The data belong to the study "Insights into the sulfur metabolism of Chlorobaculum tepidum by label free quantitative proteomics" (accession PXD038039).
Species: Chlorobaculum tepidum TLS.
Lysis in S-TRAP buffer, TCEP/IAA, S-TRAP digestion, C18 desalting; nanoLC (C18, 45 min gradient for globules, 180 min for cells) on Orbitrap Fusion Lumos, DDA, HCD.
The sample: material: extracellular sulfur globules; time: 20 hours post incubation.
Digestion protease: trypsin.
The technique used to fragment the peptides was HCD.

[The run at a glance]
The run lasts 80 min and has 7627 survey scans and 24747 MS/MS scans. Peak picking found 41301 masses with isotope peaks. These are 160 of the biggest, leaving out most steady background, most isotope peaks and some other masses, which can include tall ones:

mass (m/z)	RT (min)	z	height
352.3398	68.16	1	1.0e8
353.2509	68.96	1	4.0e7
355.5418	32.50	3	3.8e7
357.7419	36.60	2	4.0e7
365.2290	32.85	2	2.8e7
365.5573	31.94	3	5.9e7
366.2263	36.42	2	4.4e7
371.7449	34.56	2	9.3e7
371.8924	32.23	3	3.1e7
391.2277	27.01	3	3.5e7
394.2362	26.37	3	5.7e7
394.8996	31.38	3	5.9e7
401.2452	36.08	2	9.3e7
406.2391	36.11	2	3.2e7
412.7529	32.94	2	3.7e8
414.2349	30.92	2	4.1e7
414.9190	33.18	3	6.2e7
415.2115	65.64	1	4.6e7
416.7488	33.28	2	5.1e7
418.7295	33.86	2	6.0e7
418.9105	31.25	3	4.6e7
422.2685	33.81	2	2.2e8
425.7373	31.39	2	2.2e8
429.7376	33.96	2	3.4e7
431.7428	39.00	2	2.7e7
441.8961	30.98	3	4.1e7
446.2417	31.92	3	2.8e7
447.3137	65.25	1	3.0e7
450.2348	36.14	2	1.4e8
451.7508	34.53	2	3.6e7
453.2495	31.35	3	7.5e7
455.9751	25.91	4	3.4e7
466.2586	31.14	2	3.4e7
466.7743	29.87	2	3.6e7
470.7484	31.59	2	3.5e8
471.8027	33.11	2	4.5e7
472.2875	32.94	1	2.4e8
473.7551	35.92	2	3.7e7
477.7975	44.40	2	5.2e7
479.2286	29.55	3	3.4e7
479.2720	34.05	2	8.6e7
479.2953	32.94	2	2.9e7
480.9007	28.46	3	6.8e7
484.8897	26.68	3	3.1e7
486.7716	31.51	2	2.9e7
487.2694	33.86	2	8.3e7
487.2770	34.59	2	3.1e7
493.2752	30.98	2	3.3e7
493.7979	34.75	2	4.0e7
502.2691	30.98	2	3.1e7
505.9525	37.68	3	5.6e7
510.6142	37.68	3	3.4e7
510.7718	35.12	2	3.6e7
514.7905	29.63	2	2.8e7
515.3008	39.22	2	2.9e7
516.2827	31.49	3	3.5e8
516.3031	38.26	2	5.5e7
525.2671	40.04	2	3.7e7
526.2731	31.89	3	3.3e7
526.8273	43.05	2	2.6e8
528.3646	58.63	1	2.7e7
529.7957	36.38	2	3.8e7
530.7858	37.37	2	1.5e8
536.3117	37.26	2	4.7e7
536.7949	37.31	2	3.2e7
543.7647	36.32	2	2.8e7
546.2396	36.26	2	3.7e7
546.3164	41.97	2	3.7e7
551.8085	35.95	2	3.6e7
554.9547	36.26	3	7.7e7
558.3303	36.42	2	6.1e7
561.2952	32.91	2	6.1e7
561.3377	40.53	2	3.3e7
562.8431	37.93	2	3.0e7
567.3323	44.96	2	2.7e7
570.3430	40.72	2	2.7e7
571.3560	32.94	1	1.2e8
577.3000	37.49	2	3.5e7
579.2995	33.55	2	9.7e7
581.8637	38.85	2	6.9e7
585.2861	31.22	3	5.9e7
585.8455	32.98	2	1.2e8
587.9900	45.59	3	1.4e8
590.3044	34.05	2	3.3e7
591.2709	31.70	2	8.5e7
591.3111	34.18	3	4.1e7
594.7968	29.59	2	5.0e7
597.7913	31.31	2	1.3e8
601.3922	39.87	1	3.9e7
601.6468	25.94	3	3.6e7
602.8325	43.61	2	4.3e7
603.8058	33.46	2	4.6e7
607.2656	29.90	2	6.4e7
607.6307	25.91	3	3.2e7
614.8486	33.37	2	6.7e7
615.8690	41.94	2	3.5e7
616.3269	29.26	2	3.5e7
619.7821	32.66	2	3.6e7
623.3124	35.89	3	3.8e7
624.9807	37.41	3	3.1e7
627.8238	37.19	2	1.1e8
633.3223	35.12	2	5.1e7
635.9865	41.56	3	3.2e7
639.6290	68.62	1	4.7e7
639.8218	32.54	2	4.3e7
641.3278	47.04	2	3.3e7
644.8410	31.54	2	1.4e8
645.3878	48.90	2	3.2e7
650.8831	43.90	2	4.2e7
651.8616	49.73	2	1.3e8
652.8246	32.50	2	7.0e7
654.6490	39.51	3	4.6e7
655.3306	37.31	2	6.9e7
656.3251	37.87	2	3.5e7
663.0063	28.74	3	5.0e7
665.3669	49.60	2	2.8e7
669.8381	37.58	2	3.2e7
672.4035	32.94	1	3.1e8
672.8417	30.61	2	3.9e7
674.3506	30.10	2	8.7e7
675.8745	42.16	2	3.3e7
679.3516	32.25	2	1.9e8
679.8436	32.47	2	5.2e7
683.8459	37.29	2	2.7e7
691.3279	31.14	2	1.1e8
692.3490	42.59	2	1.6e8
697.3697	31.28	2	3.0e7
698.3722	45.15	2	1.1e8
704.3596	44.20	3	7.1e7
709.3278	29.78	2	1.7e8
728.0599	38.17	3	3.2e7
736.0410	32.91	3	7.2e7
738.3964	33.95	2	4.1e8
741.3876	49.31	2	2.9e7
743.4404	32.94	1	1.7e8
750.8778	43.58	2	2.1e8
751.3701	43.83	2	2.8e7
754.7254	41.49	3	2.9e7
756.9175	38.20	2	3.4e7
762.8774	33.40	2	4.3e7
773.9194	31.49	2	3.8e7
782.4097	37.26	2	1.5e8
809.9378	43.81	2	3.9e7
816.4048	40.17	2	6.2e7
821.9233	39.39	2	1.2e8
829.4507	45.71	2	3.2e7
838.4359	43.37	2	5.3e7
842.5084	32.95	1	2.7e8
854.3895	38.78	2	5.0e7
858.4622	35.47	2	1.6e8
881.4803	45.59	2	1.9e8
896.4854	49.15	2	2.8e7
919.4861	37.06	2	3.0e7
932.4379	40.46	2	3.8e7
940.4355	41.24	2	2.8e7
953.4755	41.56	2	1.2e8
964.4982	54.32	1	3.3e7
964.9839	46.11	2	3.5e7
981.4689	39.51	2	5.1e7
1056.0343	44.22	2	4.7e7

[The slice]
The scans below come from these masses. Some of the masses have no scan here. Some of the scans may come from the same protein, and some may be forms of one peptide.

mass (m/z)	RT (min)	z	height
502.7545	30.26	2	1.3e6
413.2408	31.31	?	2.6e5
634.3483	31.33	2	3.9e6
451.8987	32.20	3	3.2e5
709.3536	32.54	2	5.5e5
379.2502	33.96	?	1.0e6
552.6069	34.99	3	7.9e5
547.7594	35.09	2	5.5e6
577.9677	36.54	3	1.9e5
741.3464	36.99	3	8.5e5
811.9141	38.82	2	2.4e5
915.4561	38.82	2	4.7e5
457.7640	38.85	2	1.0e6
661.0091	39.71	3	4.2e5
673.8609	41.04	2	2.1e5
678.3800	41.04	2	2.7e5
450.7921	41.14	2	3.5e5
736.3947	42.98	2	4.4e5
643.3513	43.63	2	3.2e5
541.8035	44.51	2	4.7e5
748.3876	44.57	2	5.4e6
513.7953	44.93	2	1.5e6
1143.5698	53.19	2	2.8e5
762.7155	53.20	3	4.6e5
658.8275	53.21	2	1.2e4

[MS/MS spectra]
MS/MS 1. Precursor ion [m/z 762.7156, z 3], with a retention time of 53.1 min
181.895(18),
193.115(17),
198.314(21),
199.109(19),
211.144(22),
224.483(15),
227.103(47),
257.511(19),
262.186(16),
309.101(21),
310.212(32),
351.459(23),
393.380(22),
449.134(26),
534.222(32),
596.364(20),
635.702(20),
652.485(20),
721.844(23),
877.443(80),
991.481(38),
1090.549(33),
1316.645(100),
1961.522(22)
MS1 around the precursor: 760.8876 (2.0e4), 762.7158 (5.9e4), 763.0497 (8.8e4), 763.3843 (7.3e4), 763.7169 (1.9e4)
Explained peaks:
877.443: y7
991.481: y8 +N
1090.549: y9 +V
1316.645: y11 +PE
449.134: b4
310.212: internal-PLV
First choice: M(+15.99)DEGIPLVVPEVNPETIFDR (prob. 90%)
Source protein: Aspartate-semialdehyde dehydrogenase (asd, Q8KB62)

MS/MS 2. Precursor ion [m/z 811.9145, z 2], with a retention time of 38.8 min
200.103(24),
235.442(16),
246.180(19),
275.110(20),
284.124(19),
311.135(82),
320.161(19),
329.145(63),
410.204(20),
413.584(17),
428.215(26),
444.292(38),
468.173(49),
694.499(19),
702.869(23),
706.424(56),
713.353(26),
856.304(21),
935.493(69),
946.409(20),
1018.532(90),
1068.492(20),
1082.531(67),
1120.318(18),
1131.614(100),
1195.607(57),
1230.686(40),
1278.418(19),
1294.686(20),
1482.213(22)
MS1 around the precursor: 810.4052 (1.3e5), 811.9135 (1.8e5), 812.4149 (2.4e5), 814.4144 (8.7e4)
Explained peaks:
444.292: y4
706.424: y6 +YV
935.493: y8 +ND
1082.531: y9 +M(+15.99)
1195.607: y10 +I
1294.686: y11 +V
329.145: b3 +EAQ
428.215: b4 +V
1018.532: y9-CH4SO
1131.614: y10-CH4SO
1230.686: y11-CH4SO
702.869: y12-H2O^2
311.135: b3-H2O
410.204: b4-H2O
200.103: internal-AQ
320.161: internal-YVG
First choice: EAQVIM(+15.99)NDYVGIVR (prob. 90%)
Source protein: L-aspartate oxidase (nadB, Q8KEX1)

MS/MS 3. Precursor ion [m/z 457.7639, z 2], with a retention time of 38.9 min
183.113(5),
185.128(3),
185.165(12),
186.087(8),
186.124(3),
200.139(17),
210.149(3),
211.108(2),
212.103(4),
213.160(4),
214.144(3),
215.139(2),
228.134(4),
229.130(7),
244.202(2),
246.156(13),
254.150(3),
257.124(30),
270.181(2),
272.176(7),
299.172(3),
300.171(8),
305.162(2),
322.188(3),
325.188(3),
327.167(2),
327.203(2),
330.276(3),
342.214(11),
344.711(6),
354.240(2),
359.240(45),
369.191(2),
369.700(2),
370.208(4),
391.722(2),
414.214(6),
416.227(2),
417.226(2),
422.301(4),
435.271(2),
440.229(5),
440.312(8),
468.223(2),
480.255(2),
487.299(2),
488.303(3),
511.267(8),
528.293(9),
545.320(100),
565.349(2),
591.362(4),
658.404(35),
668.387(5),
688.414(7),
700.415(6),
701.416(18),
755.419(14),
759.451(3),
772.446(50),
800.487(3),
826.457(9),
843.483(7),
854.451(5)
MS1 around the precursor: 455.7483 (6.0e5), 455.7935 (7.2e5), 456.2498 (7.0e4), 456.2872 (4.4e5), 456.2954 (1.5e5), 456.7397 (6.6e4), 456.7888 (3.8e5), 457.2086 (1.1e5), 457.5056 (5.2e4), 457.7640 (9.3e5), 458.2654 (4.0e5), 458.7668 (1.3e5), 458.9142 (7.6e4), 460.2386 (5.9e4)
Explained peaks:
246.156: y2 +AR
359.240: y3 +L
545.320: y4 +W
658.404: y5 +L
772.446: y6 +N
843.483: y7 +A
257.124: b3 +AAN
370.208: b4 +L
342.214: y3-NH3
528.293: y4-NH3
755.419: y6-NH3
826.457: y7-NH3
229.130: a3
185.128: internal-LA
186.087: internal-AN
200.139: internal-NL-CO
228.134: internal-NL
272.176: internal-LW-CO
299.172: internal-ANL
300.171: internal-LW
414.214: internal-NLW
First choice: AANLWLAR (prob. 99%)
Source protein: Pentapeptide repeat family protein (CT0918, Q8KDX6)

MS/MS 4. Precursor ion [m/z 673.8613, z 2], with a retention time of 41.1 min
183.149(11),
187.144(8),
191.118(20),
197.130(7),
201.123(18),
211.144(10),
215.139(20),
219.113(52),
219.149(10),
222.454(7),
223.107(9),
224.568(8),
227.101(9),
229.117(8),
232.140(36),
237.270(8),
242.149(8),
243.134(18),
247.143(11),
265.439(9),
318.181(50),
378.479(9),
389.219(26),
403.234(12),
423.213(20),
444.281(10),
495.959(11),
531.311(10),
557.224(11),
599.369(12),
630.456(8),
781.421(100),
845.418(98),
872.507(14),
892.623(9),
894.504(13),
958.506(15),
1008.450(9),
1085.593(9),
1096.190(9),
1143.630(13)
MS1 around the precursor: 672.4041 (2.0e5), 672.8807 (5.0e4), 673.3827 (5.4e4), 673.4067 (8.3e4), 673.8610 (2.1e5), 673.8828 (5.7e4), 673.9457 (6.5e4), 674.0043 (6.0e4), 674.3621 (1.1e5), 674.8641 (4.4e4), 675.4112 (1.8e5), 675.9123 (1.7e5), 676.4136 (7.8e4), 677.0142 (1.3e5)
Explained peaks:
845.418: y7
423.213: y7^2
958.506: y8 +L
219.113: b2 +AF
318.181: b3 +V
389.219: b4 +A
781.421: y7-CH4SO
894.504: y8-CH4SO
191.118: a2
First choice: AFVALPPSM(+15.99)LER (prob. 90%)
Source protein: 3-deoxy-manno-octulosonate cytidylyltransferase (kdsB, Q8KBF7)
Likely also present: TTGDVLLDSPLSK (2+), giving y4 444.281, y5 531.311, y8 872.507, y11 1143.630

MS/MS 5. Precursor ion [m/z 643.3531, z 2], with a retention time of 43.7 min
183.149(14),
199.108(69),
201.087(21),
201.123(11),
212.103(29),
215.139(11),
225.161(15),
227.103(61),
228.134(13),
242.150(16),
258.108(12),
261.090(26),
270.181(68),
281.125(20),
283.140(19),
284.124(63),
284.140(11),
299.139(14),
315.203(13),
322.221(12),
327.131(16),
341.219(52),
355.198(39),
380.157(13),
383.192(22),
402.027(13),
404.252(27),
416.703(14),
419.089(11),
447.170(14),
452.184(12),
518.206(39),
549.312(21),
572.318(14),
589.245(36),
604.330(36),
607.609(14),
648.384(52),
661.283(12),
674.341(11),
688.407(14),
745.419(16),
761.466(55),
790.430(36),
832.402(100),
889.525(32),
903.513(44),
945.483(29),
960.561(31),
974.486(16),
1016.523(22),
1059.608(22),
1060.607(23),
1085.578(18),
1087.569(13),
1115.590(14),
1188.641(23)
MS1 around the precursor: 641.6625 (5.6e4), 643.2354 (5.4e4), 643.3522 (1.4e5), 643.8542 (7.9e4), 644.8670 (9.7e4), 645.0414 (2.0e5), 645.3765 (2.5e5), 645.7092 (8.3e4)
Explained peaks:
404.252: y4
604.330: y6 +AE
790.430: y8 +SV
903.513: y9 +L
1059.608: y11 +GV
1188.641: y12 +E
227.103: b2 +PE
284.124: b3 +G
383.192: b4 +V
199.108: a2
355.198: a4
270.181: internal-GVL
1060.607: y11 M+1
First choice: PEGVLSVAESGLK (prob. 99%)
Source protein: Indole-3-glycerol phosphate synthase (trpC, Q8KBW1)

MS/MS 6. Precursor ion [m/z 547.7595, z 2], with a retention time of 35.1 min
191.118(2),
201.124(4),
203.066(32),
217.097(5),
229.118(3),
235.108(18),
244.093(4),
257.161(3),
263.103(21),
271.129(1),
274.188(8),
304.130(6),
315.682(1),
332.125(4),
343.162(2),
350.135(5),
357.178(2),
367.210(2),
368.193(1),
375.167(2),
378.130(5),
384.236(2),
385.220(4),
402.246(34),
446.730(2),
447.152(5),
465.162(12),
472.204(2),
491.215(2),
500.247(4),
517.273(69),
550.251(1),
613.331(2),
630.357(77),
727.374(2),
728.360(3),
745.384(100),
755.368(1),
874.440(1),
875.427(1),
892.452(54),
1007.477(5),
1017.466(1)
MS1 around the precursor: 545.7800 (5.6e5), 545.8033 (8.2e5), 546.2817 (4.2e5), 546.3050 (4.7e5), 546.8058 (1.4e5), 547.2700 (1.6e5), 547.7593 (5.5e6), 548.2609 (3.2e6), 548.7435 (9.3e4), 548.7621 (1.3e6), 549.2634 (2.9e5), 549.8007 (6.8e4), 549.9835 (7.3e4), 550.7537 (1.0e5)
Explained peaks:
274.188: y2 +VR
402.246: y3 +Q
517.273: y4 +D
630.357: y5 +I
315.682: y5^2
745.384: y6 +D
892.452: y7 +F
446.730: y7^2
1007.477: y8 +D
203.066: b2 +SD
350.135: b3 +F
465.162: b4 +D
257.161: y2-NH3
384.236: y3-H2O
385.220: y3-NH3
500.247: y4-NH3
613.331: y5-NH3
727.374: y6-H2O
728.360: y6-NH3
874.440: y7-H2O
875.427: y7-NH3
332.125: b3-H2O
447.152: b4-H2O
201.124: internal-DI-CO
229.118: internal-DI
235.108: internal-DF-CO
244.093: internal-DQ
263.103: internal-DF
343.162: internal-DQV
357.178: internal-IDQ
378.130: internal-DFD
472.204: internal-DIDQ
491.215: internal-DFDI
First choice: SDFDIDQVR (prob. 99%)
Source protein: Aspartate-semialdehyde dehydrogenase (asd, Q8KB62)

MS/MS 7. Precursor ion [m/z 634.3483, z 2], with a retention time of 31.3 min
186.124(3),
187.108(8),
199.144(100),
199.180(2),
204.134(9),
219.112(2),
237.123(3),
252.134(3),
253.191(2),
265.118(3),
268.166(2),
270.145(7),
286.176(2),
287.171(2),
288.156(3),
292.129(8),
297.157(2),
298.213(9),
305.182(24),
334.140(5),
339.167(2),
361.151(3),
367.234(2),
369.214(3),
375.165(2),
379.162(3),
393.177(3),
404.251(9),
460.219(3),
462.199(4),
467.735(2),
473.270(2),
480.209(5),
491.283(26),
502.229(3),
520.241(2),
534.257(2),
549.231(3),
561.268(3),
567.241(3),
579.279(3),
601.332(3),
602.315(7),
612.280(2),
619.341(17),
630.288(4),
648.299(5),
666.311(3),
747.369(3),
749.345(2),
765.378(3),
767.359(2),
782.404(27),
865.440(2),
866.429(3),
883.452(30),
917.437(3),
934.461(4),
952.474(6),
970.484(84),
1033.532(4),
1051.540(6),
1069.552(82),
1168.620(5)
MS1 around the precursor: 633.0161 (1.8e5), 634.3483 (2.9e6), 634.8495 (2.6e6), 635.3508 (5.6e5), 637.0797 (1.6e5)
Explained peaks:
204.134: y2 +GK
305.182: y3 +T
404.251: y4 +V
491.283: y5 +S
619.341: y6 +Q
782.404: y7 +Y
883.452: y8 +T
970.484: y9 +S
1069.552: y10 +V
1168.620: y11 +V
199.144: b2 +VV
298.213: b3 +V
186.124: y2-H2O
187.108: y2-NH3
287.171: y3-H2O
288.156: y3-NH3
473.270: y5-H2O
601.332: y6-H2O
602.315: y6-NH3
765.378: y7-NH3
865.440: y8-H2O
866.429: y8-NH3
952.474: y9-H2O
1051.540: y10-H2O
367.234: b4-H2O
237.123: internal-TY-CO
265.118: internal-TY
268.166: internal-VVS-H2O
286.176: internal-VVS
292.129: internal-YQ
361.151: internal-YQS-H2O
375.165: internal-TYQ-H2O
379.162: internal-YQS
393.177: internal-TYQ
480.209: internal-STYQ
First choice: VVVSTYQSVTGK (prob. 99%)
Source protein: Aspartate-semialdehyde dehydrogenase (asd, Q8KB62)

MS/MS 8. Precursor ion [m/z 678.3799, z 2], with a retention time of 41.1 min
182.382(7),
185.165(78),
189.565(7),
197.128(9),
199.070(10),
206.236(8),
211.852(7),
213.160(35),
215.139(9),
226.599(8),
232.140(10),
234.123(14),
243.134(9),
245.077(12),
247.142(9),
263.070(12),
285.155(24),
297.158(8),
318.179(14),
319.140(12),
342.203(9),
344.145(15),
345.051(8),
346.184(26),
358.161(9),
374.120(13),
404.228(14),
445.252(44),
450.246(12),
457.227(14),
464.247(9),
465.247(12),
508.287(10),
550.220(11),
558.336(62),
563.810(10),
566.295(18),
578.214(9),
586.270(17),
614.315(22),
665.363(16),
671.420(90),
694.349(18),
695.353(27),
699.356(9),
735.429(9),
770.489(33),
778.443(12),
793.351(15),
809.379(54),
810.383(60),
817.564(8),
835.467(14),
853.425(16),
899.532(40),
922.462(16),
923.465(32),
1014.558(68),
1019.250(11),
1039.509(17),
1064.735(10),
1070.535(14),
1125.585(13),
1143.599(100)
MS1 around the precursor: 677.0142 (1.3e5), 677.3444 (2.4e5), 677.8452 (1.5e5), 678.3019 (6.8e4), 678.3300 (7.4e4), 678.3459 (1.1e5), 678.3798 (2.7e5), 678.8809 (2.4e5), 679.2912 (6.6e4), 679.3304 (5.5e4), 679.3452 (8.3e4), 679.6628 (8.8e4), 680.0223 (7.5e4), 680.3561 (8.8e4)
Explained peaks:
232.140: y2 +GR
346.184: y3 +N
445.252: y4 +V
558.336: y5 +L
671.420: y6 +L
770.489: y7 +V
899.532: y8 +E
1014.558: y9 +D
1143.599: y10 +E
213.160: b2 +VL
342.203: b3 +E
457.227: b4 +D
586.270: b5 +E
1125.585: y10-H2O
185.165: a2
215.139: internal-LE-CO
243.134: internal-LE
245.077: internal-ED
344.145: internal-DEV
358.161: internal-LED
374.120: internal-EDE
First choice: VLEDEVLLVNGR (prob. 99%)
Source protein: Transferase (CT1566, Q8KC60)
Likely also present: M(+15.99)DSDLIVTFGGGK (2+), giving b2 263.070, y4 318.179, y5 465.247, y6 566.295, b5 578.214, y7 665.363, y8 778.443

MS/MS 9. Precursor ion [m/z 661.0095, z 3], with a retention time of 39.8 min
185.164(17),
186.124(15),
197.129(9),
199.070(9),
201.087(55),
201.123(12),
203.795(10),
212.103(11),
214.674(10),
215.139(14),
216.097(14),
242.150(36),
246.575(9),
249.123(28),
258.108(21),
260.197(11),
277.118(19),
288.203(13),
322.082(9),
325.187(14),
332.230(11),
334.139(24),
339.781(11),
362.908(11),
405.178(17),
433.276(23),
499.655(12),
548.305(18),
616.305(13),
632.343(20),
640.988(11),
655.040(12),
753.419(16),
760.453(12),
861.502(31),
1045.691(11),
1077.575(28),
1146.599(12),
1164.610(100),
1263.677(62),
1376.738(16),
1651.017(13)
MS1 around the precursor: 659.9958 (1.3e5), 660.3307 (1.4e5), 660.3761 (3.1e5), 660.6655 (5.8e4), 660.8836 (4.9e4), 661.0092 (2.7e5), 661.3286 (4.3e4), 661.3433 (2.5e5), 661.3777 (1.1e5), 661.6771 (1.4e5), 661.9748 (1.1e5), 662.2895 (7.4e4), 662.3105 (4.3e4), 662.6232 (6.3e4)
Explained peaks:
332.230: y3 +GKK
433.276: y4 +T
548.305: y5 +D
760.453: y7 +VL
861.502: y8 +T
1077.575: y10 +SE
1164.610: y11 +S
1263.677: y12 +V
632.343: y12^2
201.087: b2 +AE
1146.599: y11-H2O
186.124: internal-GK
201.123: internal-TV
242.150: internal-GAI
249.123: internal-EF-CO
258.108: internal-EGA
277.118: internal-EF
334.139: internal-FEG
405.178: internal-FEGA
First choice: AEFEGAIVSSETVLDTGKK (prob. 99%)
Source protein: Pentapeptide repeat family protein (CT0918, Q8KDX6)

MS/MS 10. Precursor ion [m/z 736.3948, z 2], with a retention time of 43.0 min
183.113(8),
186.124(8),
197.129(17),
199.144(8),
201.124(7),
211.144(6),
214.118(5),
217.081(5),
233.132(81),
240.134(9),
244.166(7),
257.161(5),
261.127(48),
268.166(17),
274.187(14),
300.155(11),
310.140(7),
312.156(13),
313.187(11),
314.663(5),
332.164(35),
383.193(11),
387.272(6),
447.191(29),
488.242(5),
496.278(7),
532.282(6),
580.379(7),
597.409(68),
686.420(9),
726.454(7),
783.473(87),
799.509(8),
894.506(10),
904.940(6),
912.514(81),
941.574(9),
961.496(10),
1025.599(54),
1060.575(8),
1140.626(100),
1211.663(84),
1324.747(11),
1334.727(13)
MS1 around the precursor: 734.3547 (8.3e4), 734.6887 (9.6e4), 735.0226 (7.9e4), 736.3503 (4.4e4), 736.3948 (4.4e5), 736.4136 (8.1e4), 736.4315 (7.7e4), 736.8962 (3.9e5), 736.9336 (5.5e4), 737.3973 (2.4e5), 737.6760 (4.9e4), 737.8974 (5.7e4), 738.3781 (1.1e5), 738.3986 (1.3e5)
Explained peaks:
274.187: y2 +VR
387.272: y3 +I
597.409: y5 +PL
726.454: y6 +E
783.473: y7 +G
912.514: y8 +E
1025.599: y9 +L
1140.626: y10 +D
1211.663: y11 +A
1324.747: y12 +L
261.127: b2 +M(+15.99)L
332.164: b3 +A
447.191: b4 +D
257.161: y2-NH3
580.379: y5-NH3
894.506: y8-H2O
197.129: b2-CH4SO
268.166: b3-CH4SO
383.193: b4-CH4SO
496.278: b5-CH4SO
233.132: a2
211.144: internal-PL
300.155: internal-LAD
First choice: M(+15.99)LADLEGEPLIVR (prob. 99%)
Source protein: 3-deoxy-manno-octulosonate cytidylyltransferase (kdsB, Q8KBF7)

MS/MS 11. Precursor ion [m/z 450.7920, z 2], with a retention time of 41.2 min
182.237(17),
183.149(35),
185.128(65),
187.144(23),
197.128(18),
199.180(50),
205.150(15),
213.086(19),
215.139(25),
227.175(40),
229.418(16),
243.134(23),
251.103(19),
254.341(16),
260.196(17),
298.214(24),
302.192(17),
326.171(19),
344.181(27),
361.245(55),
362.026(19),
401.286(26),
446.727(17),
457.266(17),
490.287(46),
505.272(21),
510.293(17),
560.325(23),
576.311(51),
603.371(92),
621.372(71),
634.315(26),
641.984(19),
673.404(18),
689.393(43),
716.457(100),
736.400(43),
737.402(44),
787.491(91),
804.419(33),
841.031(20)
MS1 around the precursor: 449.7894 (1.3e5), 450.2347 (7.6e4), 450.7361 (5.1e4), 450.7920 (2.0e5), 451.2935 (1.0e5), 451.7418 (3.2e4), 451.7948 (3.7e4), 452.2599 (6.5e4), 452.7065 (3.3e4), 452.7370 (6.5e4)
Explained peaks:
260.196: y2 +LK
361.245: y3 +T
490.287: y4 +E
603.371: y5 +I
302.192: y5^2
716.457: y6 +I
787.491: y7 +A
185.128: b2 +LA
298.214: b3 +I
326.171: internal-IET-H2O
344.181: internal-IET
457.266: internal-IIET
First choice: LAIIETLK (prob. 99%)
Source protein: Na+/H+ antiporter, putative (CT1144, Q8KDB0)

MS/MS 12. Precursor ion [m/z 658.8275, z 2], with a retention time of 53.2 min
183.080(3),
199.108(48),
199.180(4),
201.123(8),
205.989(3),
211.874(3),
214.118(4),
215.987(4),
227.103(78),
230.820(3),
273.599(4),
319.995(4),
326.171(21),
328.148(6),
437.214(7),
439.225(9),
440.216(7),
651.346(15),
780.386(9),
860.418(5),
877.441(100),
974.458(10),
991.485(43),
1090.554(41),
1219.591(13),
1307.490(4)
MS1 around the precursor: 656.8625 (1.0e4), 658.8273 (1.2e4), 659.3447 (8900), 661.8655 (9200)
Compared with scan 1, the neutral mass is about 969.48 Da lighter. Shared peaks include scan 1's y7, y8 and y9.
Explained peaks:
437.214: y3 +FDR
651.346: y5 +TI
780.386: y6 +E
877.441: y7 +P
439.225: y7^2
991.485: y8 +N
1090.554: y9 +V
1219.591: y10 +E
227.103: b2 +PE
326.171: b3 +V
440.216: b4 +N
860.418: y7-NH3
974.458: y8-NH3
199.108: a2
214.118: internal-VN
328.148: internal-PET
First choice: PEVNPETIFDR (prob. 99%)
Source protein: Aspartate-semialdehyde dehydrogenase (asd, Q8KB62)

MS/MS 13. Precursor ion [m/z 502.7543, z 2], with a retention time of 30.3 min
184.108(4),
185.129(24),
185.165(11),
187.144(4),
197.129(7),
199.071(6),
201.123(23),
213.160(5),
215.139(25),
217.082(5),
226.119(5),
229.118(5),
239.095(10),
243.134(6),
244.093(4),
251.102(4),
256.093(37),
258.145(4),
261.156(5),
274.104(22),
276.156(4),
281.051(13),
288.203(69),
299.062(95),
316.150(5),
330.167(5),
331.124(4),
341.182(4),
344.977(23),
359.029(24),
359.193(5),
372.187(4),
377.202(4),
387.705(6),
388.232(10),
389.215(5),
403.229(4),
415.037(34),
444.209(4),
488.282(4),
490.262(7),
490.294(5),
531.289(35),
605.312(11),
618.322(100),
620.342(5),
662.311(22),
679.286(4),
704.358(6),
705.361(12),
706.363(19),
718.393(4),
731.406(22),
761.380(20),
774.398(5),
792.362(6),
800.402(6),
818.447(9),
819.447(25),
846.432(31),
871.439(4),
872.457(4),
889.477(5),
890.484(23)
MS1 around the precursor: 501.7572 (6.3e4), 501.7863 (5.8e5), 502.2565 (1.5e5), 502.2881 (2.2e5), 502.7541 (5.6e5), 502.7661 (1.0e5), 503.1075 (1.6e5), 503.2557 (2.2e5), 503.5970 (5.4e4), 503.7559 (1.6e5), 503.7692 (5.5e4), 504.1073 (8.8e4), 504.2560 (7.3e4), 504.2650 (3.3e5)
Explained peaks:
288.203: y2 +LR
403.229: y3 +D
531.289: y5 +GA
618.322: y6 +S
731.406: y7 +L
846.432: y8 +D
274.104: b3 +GTD
256.093: b3-H2O
244.093: internal-GAD
258.145: internal-LSG
316.150: internal-DLS
330.167: internal-TDL
331.124: internal-SGAD
First choice: GTDLSGADLR (prob. 99%)
Source protein: Pentapeptide repeat family protein (CT0918, Q8KDX6)

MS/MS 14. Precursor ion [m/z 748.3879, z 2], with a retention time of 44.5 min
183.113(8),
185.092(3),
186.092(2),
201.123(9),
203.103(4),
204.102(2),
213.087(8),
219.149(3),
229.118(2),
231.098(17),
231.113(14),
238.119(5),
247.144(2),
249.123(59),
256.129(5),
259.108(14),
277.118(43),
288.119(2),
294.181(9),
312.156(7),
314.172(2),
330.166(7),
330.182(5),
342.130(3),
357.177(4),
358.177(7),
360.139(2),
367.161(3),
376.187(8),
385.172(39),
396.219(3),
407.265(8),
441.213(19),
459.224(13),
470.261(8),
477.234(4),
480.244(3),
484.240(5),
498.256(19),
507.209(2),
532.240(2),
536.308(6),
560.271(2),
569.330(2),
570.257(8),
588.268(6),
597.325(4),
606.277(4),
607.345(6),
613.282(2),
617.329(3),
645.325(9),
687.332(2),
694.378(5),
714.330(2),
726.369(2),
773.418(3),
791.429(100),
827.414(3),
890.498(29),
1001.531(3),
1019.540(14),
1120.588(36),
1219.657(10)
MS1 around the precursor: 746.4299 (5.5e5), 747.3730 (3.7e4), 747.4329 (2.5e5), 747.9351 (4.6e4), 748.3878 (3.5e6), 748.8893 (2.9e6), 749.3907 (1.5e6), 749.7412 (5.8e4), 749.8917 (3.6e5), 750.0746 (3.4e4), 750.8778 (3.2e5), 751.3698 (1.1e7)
Explained peaks:
294.181: y2 +FK
407.265: y3 +I
536.308: y4 +E
607.345: y5 +A
694.378: y6 +S
791.429: y7 +P
396.219: y7^2
890.498: y8 +V
1019.540: y9 +E
1120.588: y10 +T
1219.657: y11 +V
277.118: b2 +EF
376.187: b3 +V
477.234: b4 +T
606.277: b5 +E
773.418: y7-H2O
1001.531: y9-H2O
259.108: b2-H2O
358.177: b3-H2O
459.224: b4-H2O
588.268: b5-H2O
687.332: b6-H2O
249.123: a2
183.113: internal-VT-H2O
185.092: internal-PS
201.123: internal-VT
203.103: internal-TE-CO
213.087: internal-TE-H2O
219.149: internal-FV-CO
229.118: internal-EV
231.098: internal-TE
238.119: internal-PSA-H2O
247.144: internal-FV
256.129: internal-PSA
288.119: internal-SAE
312.156: internal-VTE-H2O
314.172: internal-AEI
330.166: internal-VTE
385.172: internal-PSAE
498.256: internal-PSAEI
645.325: internal-PSAEIF
First choice: EFVTEVPSAEIFK (prob. 99%)
Source protein: Aspartate-semialdehyde dehydrogenase (asd, Q8KB62)

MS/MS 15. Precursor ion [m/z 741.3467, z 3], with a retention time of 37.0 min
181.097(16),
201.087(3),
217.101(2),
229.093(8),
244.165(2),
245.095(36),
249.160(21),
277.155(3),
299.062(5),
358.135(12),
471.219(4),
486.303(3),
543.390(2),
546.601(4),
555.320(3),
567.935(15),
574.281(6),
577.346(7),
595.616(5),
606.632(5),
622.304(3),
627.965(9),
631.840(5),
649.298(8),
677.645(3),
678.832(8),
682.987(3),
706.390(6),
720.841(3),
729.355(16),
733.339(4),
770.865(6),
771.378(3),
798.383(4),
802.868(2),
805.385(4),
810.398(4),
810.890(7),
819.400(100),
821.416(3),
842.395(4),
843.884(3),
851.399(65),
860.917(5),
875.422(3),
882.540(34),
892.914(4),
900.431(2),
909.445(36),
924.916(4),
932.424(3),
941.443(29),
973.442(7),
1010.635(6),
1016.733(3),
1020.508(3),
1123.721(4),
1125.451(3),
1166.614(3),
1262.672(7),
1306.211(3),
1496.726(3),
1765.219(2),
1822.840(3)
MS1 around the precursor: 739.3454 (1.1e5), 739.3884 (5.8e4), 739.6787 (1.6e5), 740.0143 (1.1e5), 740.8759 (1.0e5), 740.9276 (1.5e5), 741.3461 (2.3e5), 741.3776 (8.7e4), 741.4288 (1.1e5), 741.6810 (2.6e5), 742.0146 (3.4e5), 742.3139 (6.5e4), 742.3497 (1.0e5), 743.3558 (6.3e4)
Explained peaks:
577.346: y5
706.390: y6 +E
821.416: y7 +D
678.832: y11^2
729.355: y12^2 +T
802.868: y13^2 +M(+15.99)
851.399: y14^2 +P
924.916: y15^2 +M(+15.99)
973.442: y16^2 +P
649.298: y16^3
277.155: b2 +LY
720.841: y12-NH3^2
819.400: y14-CH4SO^2
842.395: y14-H2O^2
892.914: y15-CH4SO^2
941.443: y16-CH4SO^2
249.160: a2
First choice: LYPM(+15.99)PM(+15.99)TSYERDEVFVGR (prob. 99%)
Source protein: Aspartate-semialdehyde dehydrogenase (asd, Q8KB62)

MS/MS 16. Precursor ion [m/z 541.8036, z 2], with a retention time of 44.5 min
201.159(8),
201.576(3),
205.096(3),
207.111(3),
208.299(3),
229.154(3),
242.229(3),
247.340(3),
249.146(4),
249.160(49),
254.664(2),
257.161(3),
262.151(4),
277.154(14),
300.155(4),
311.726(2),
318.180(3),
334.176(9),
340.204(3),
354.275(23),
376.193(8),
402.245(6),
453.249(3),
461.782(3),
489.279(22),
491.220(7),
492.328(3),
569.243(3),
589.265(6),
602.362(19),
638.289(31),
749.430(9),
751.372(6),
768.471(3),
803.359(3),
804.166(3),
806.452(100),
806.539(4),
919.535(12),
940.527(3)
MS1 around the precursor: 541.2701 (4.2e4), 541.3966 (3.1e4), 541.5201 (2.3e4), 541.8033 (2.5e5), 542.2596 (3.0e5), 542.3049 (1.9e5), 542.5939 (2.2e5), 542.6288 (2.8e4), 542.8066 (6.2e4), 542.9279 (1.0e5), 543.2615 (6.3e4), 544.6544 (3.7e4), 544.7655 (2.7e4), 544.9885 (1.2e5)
Explained peaks:
402.245: y4
489.279: y5 +S
602.362: y6 +L
749.430: y7 +F
806.452: y8 +G
919.535: y9 +L
277.154: b2 +YL
334.176: b3 +G
257.161: y2-NH3
249.160: a2
205.096: internal-GF
318.180: internal-LGF
First choice: YLGFLSGAVR (prob. 99%)
Source protein: Peptidase M23 (CT0557, Q8KEX5)

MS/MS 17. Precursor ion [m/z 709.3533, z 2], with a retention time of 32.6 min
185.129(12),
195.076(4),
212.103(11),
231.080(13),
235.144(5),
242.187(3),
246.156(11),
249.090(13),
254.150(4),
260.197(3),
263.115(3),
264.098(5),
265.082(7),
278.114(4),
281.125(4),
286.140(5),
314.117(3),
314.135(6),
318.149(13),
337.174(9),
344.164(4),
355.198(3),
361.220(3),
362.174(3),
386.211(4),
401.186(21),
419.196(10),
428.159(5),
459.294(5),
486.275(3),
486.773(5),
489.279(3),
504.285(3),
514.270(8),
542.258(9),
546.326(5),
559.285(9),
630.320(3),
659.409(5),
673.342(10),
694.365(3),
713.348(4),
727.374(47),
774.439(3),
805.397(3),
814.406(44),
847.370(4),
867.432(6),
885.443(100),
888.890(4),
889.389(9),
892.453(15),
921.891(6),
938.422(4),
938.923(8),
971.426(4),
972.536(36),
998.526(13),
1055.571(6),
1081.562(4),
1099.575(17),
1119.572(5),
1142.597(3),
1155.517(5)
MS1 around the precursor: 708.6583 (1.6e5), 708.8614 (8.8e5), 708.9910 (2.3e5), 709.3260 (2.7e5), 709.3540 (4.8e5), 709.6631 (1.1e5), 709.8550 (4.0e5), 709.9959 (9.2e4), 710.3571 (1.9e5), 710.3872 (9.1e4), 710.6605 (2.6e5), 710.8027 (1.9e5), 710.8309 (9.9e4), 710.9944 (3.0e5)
Explained peaks:
260.197: y2 +LK
459.294: y5 +GAA
546.326: y6 +S
659.409: y7 +L
774.439: y8 +D
972.536: y10 +PT
486.773: y10^2
1119.572: y11 +M(+15.99)
212.103: b2 +NP
242.187: y2-H2O
1055.571: y11-CH4SO
195.076: b2-NH3
281.125: b3-H2O
428.159: b4-H2O
First choice: NPSM(+15.99)PTDLSGAALK (prob. 90%)
Source protein: Pentapeptide repeat family protein (CT0918, Q8KDX6)
Likely also present: GLM(+15.99)TIASPAPSEAR (2+), giving y2 246.156, b3 318.149, b4 419.196, y5 559.285, y6 630.320, y7 727.374, y8 814.406, y9 885.443, y10 998.526, y11 1099.575

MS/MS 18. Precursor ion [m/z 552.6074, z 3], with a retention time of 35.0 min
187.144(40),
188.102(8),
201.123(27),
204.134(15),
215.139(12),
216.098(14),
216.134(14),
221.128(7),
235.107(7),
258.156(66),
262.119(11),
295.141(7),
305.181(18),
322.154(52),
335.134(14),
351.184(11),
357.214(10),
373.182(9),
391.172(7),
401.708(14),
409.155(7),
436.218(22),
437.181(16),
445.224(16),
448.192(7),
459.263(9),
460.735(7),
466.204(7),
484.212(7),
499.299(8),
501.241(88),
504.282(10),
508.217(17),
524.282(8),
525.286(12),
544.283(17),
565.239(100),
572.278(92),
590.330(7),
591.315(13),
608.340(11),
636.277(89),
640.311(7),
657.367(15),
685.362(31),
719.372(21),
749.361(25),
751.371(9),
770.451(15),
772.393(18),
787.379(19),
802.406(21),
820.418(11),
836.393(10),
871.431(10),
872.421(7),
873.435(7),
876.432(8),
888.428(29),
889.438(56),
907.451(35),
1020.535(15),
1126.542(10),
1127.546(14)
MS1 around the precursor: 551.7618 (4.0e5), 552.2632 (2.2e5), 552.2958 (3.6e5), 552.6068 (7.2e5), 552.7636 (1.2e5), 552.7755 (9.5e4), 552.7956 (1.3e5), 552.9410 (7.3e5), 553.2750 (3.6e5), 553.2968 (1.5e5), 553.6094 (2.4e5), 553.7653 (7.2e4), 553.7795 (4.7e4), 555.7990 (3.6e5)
Explained peaks:
322.154: y2 +M(+15.99)R
437.181: y3 +D
508.217: y4 +A
565.239: y5 +G
636.277: y6 +A
749.361: y7 +L
836.393: y8 +S
357.214: b3 +KID
504.282: b4 +F
591.315: b5 +S
719.372: b6 +Q
820.418: b7 +T
907.451: b8 +S
1020.535: b9 +L
258.156: y2-CH4SO
373.182: y3-CH4SO
501.241: y5-CH4SO
572.278: y6-CH4SO
685.362: y7-CH4SO
772.393: y8-CH4SO
351.184: b6-H2O^2
802.406: b7-H2O
401.708: b7-H2O^2
889.438: b8-H2O
445.224: b8-H2O^2
188.102: internal-SQ-CO
201.123: internal-SL
216.098: internal-SQ
235.107: internal-FS
First choice: KIDFSQTSLAGADM(+15.99)R (prob. 99%)
Source protein: Pentapeptide repeat family protein (CT0918, Q8KDX6)

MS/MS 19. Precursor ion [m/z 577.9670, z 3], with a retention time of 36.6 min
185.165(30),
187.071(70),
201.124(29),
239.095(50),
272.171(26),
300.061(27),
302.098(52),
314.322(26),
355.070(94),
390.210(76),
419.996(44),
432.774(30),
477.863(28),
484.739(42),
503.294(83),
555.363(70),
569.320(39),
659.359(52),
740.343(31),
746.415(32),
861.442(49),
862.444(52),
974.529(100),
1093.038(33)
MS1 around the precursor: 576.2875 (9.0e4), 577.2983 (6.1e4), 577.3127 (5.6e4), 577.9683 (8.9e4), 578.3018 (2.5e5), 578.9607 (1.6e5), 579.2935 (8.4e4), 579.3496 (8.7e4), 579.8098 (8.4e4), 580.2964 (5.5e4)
Explained peaks:
390.210: y4
503.294: y5 +L
746.415: y8 +GSV
861.442: y9 +D
974.529: y10 +L
659.359: y14^2
187.071: b2 +DA
302.098: b3 +D
484.739: b10-H2O^2
201.124: internal-LS
862.444: y9 M+1
First choice: DADLSGAKLDGSVLAGSR (prob. 90%)
Source protein: Pentapeptide repeat family protein (CT0918, Q8KDX6)

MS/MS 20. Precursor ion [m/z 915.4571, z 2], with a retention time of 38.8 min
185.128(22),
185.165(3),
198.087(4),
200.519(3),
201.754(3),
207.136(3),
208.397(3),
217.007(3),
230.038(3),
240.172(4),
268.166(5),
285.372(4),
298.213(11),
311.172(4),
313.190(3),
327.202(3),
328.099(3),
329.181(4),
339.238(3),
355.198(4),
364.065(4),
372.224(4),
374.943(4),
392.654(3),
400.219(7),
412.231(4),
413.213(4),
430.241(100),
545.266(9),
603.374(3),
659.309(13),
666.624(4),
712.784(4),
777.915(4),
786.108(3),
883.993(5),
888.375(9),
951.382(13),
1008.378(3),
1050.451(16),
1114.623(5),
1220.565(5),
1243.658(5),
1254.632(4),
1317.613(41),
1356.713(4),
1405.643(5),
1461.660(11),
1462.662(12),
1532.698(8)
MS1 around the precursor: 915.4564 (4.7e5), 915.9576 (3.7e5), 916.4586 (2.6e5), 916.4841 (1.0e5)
Explained peaks:
430.241: y4
545.266: y5 +D
951.382: y8 +M(+31.99)QD
1050.451: y9 +V
1220.565: y11 +GI
1317.613: y12 +P
659.309: y12^2
1461.660: y14 +GS
1532.698: y15 +A
185.128: b2 +AL
298.213: b3 +L
412.231: y4-H2O
413.213: y4-NH3
268.166: internal-PGI
329.181: internal-LAGS
355.198: internal-SPGI
1462.662: y14 M+1
First choice: ALLAGSPGIVM(+31.99)QDDPSAR (prob. 85%)
Source protein: Aspartate-semialdehyde dehydrogenase (asd, Q8KB62)

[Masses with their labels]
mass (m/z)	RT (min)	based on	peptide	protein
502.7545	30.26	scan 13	GTDLSGADLR	Pentapeptide repeat family protein (Q8KDX6)
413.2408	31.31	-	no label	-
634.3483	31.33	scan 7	VVVSTYQSVTGK	asd
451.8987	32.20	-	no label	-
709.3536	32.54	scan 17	NPSM(+15.99)PTDLSGAALK	Pentapeptide repeat family protein (Q8KDX6)
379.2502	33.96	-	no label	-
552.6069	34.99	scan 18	KIDFSQTSLAGADM(+15.99)R	Pentapeptide repeat family protein (Q8KDX6)
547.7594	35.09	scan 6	SDFDIDQVR	asd
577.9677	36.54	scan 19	DADLSGAKLDGSVLAGSR	Pentapeptide repeat family protein (Q8KDX6)
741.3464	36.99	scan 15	LYPM(+15.99)PM(+15.99)TSYERDEVFVGR	asd
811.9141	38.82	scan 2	EAQVIM(+15.99)NDYVGIVR	nadB
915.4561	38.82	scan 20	ALLAGSPGIVM(+31.99)QDDPSAR	asd
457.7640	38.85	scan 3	AANLWLAR	Pentapeptide repeat family protein (Q8KDX6)
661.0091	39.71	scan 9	AEFEGAIVSSETVLDTGKK	Pentapeptide repeat family protein (Q8KDX6)
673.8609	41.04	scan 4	AFVALPPSM(+15.99)LER	kdsB
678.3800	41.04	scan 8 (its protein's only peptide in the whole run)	VLEDEVLLVNGR	Transferase (Q8KC60) (rests on one peptide)
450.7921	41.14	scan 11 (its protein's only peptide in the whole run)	LAIIETLK	Na+/H+ antiporter, putative (Q8KDB0) (rests on one peptide)
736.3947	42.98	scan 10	M(+15.99)LADLEGEPLIVR	kdsB
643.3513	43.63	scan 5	PEGVLSVAESGLK	trpC
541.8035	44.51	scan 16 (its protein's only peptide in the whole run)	YLGFLSGAVR	Peptidase M23 (Q8KEX5) (rests on one peptide)
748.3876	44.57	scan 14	EFVTEVPSAEIFK	asd
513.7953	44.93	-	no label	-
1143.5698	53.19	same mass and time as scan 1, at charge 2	M(+15.99)DEGIPLVVPEVNPETIFDR	asd
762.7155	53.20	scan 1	M(+15.99)DEGIPLVVPEVNPETIFDR	asd
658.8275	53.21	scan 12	PEVNPETIFDR	asd

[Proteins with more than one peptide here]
- Scans 1, 6, 7, 12, 14, 15 and 20: 7 peptides of Aspartate-semialdehyde dehydrogenase (asd, Q8KB62). These scans cover residues 55-67, 104-123, 157-168 and 255-299 of its 338 residues.
- Scans 3, 9, 13, 17, 18 and 19: 6 peptides of Pentapeptide repeat family protein (CT0918, Q8KDX6). These scans cover residues 5-18, 24-38, 49-66, 109-118, 134-141 and 343-361 of its 382 residues.
- Scans 4 and 10: 2 peptides of 3-deoxy-manno-octulosonate cytidylyltransferase (kdsB, Q8KBF7). These scans cover residues 20-32 and 190-201 of its 248 residues.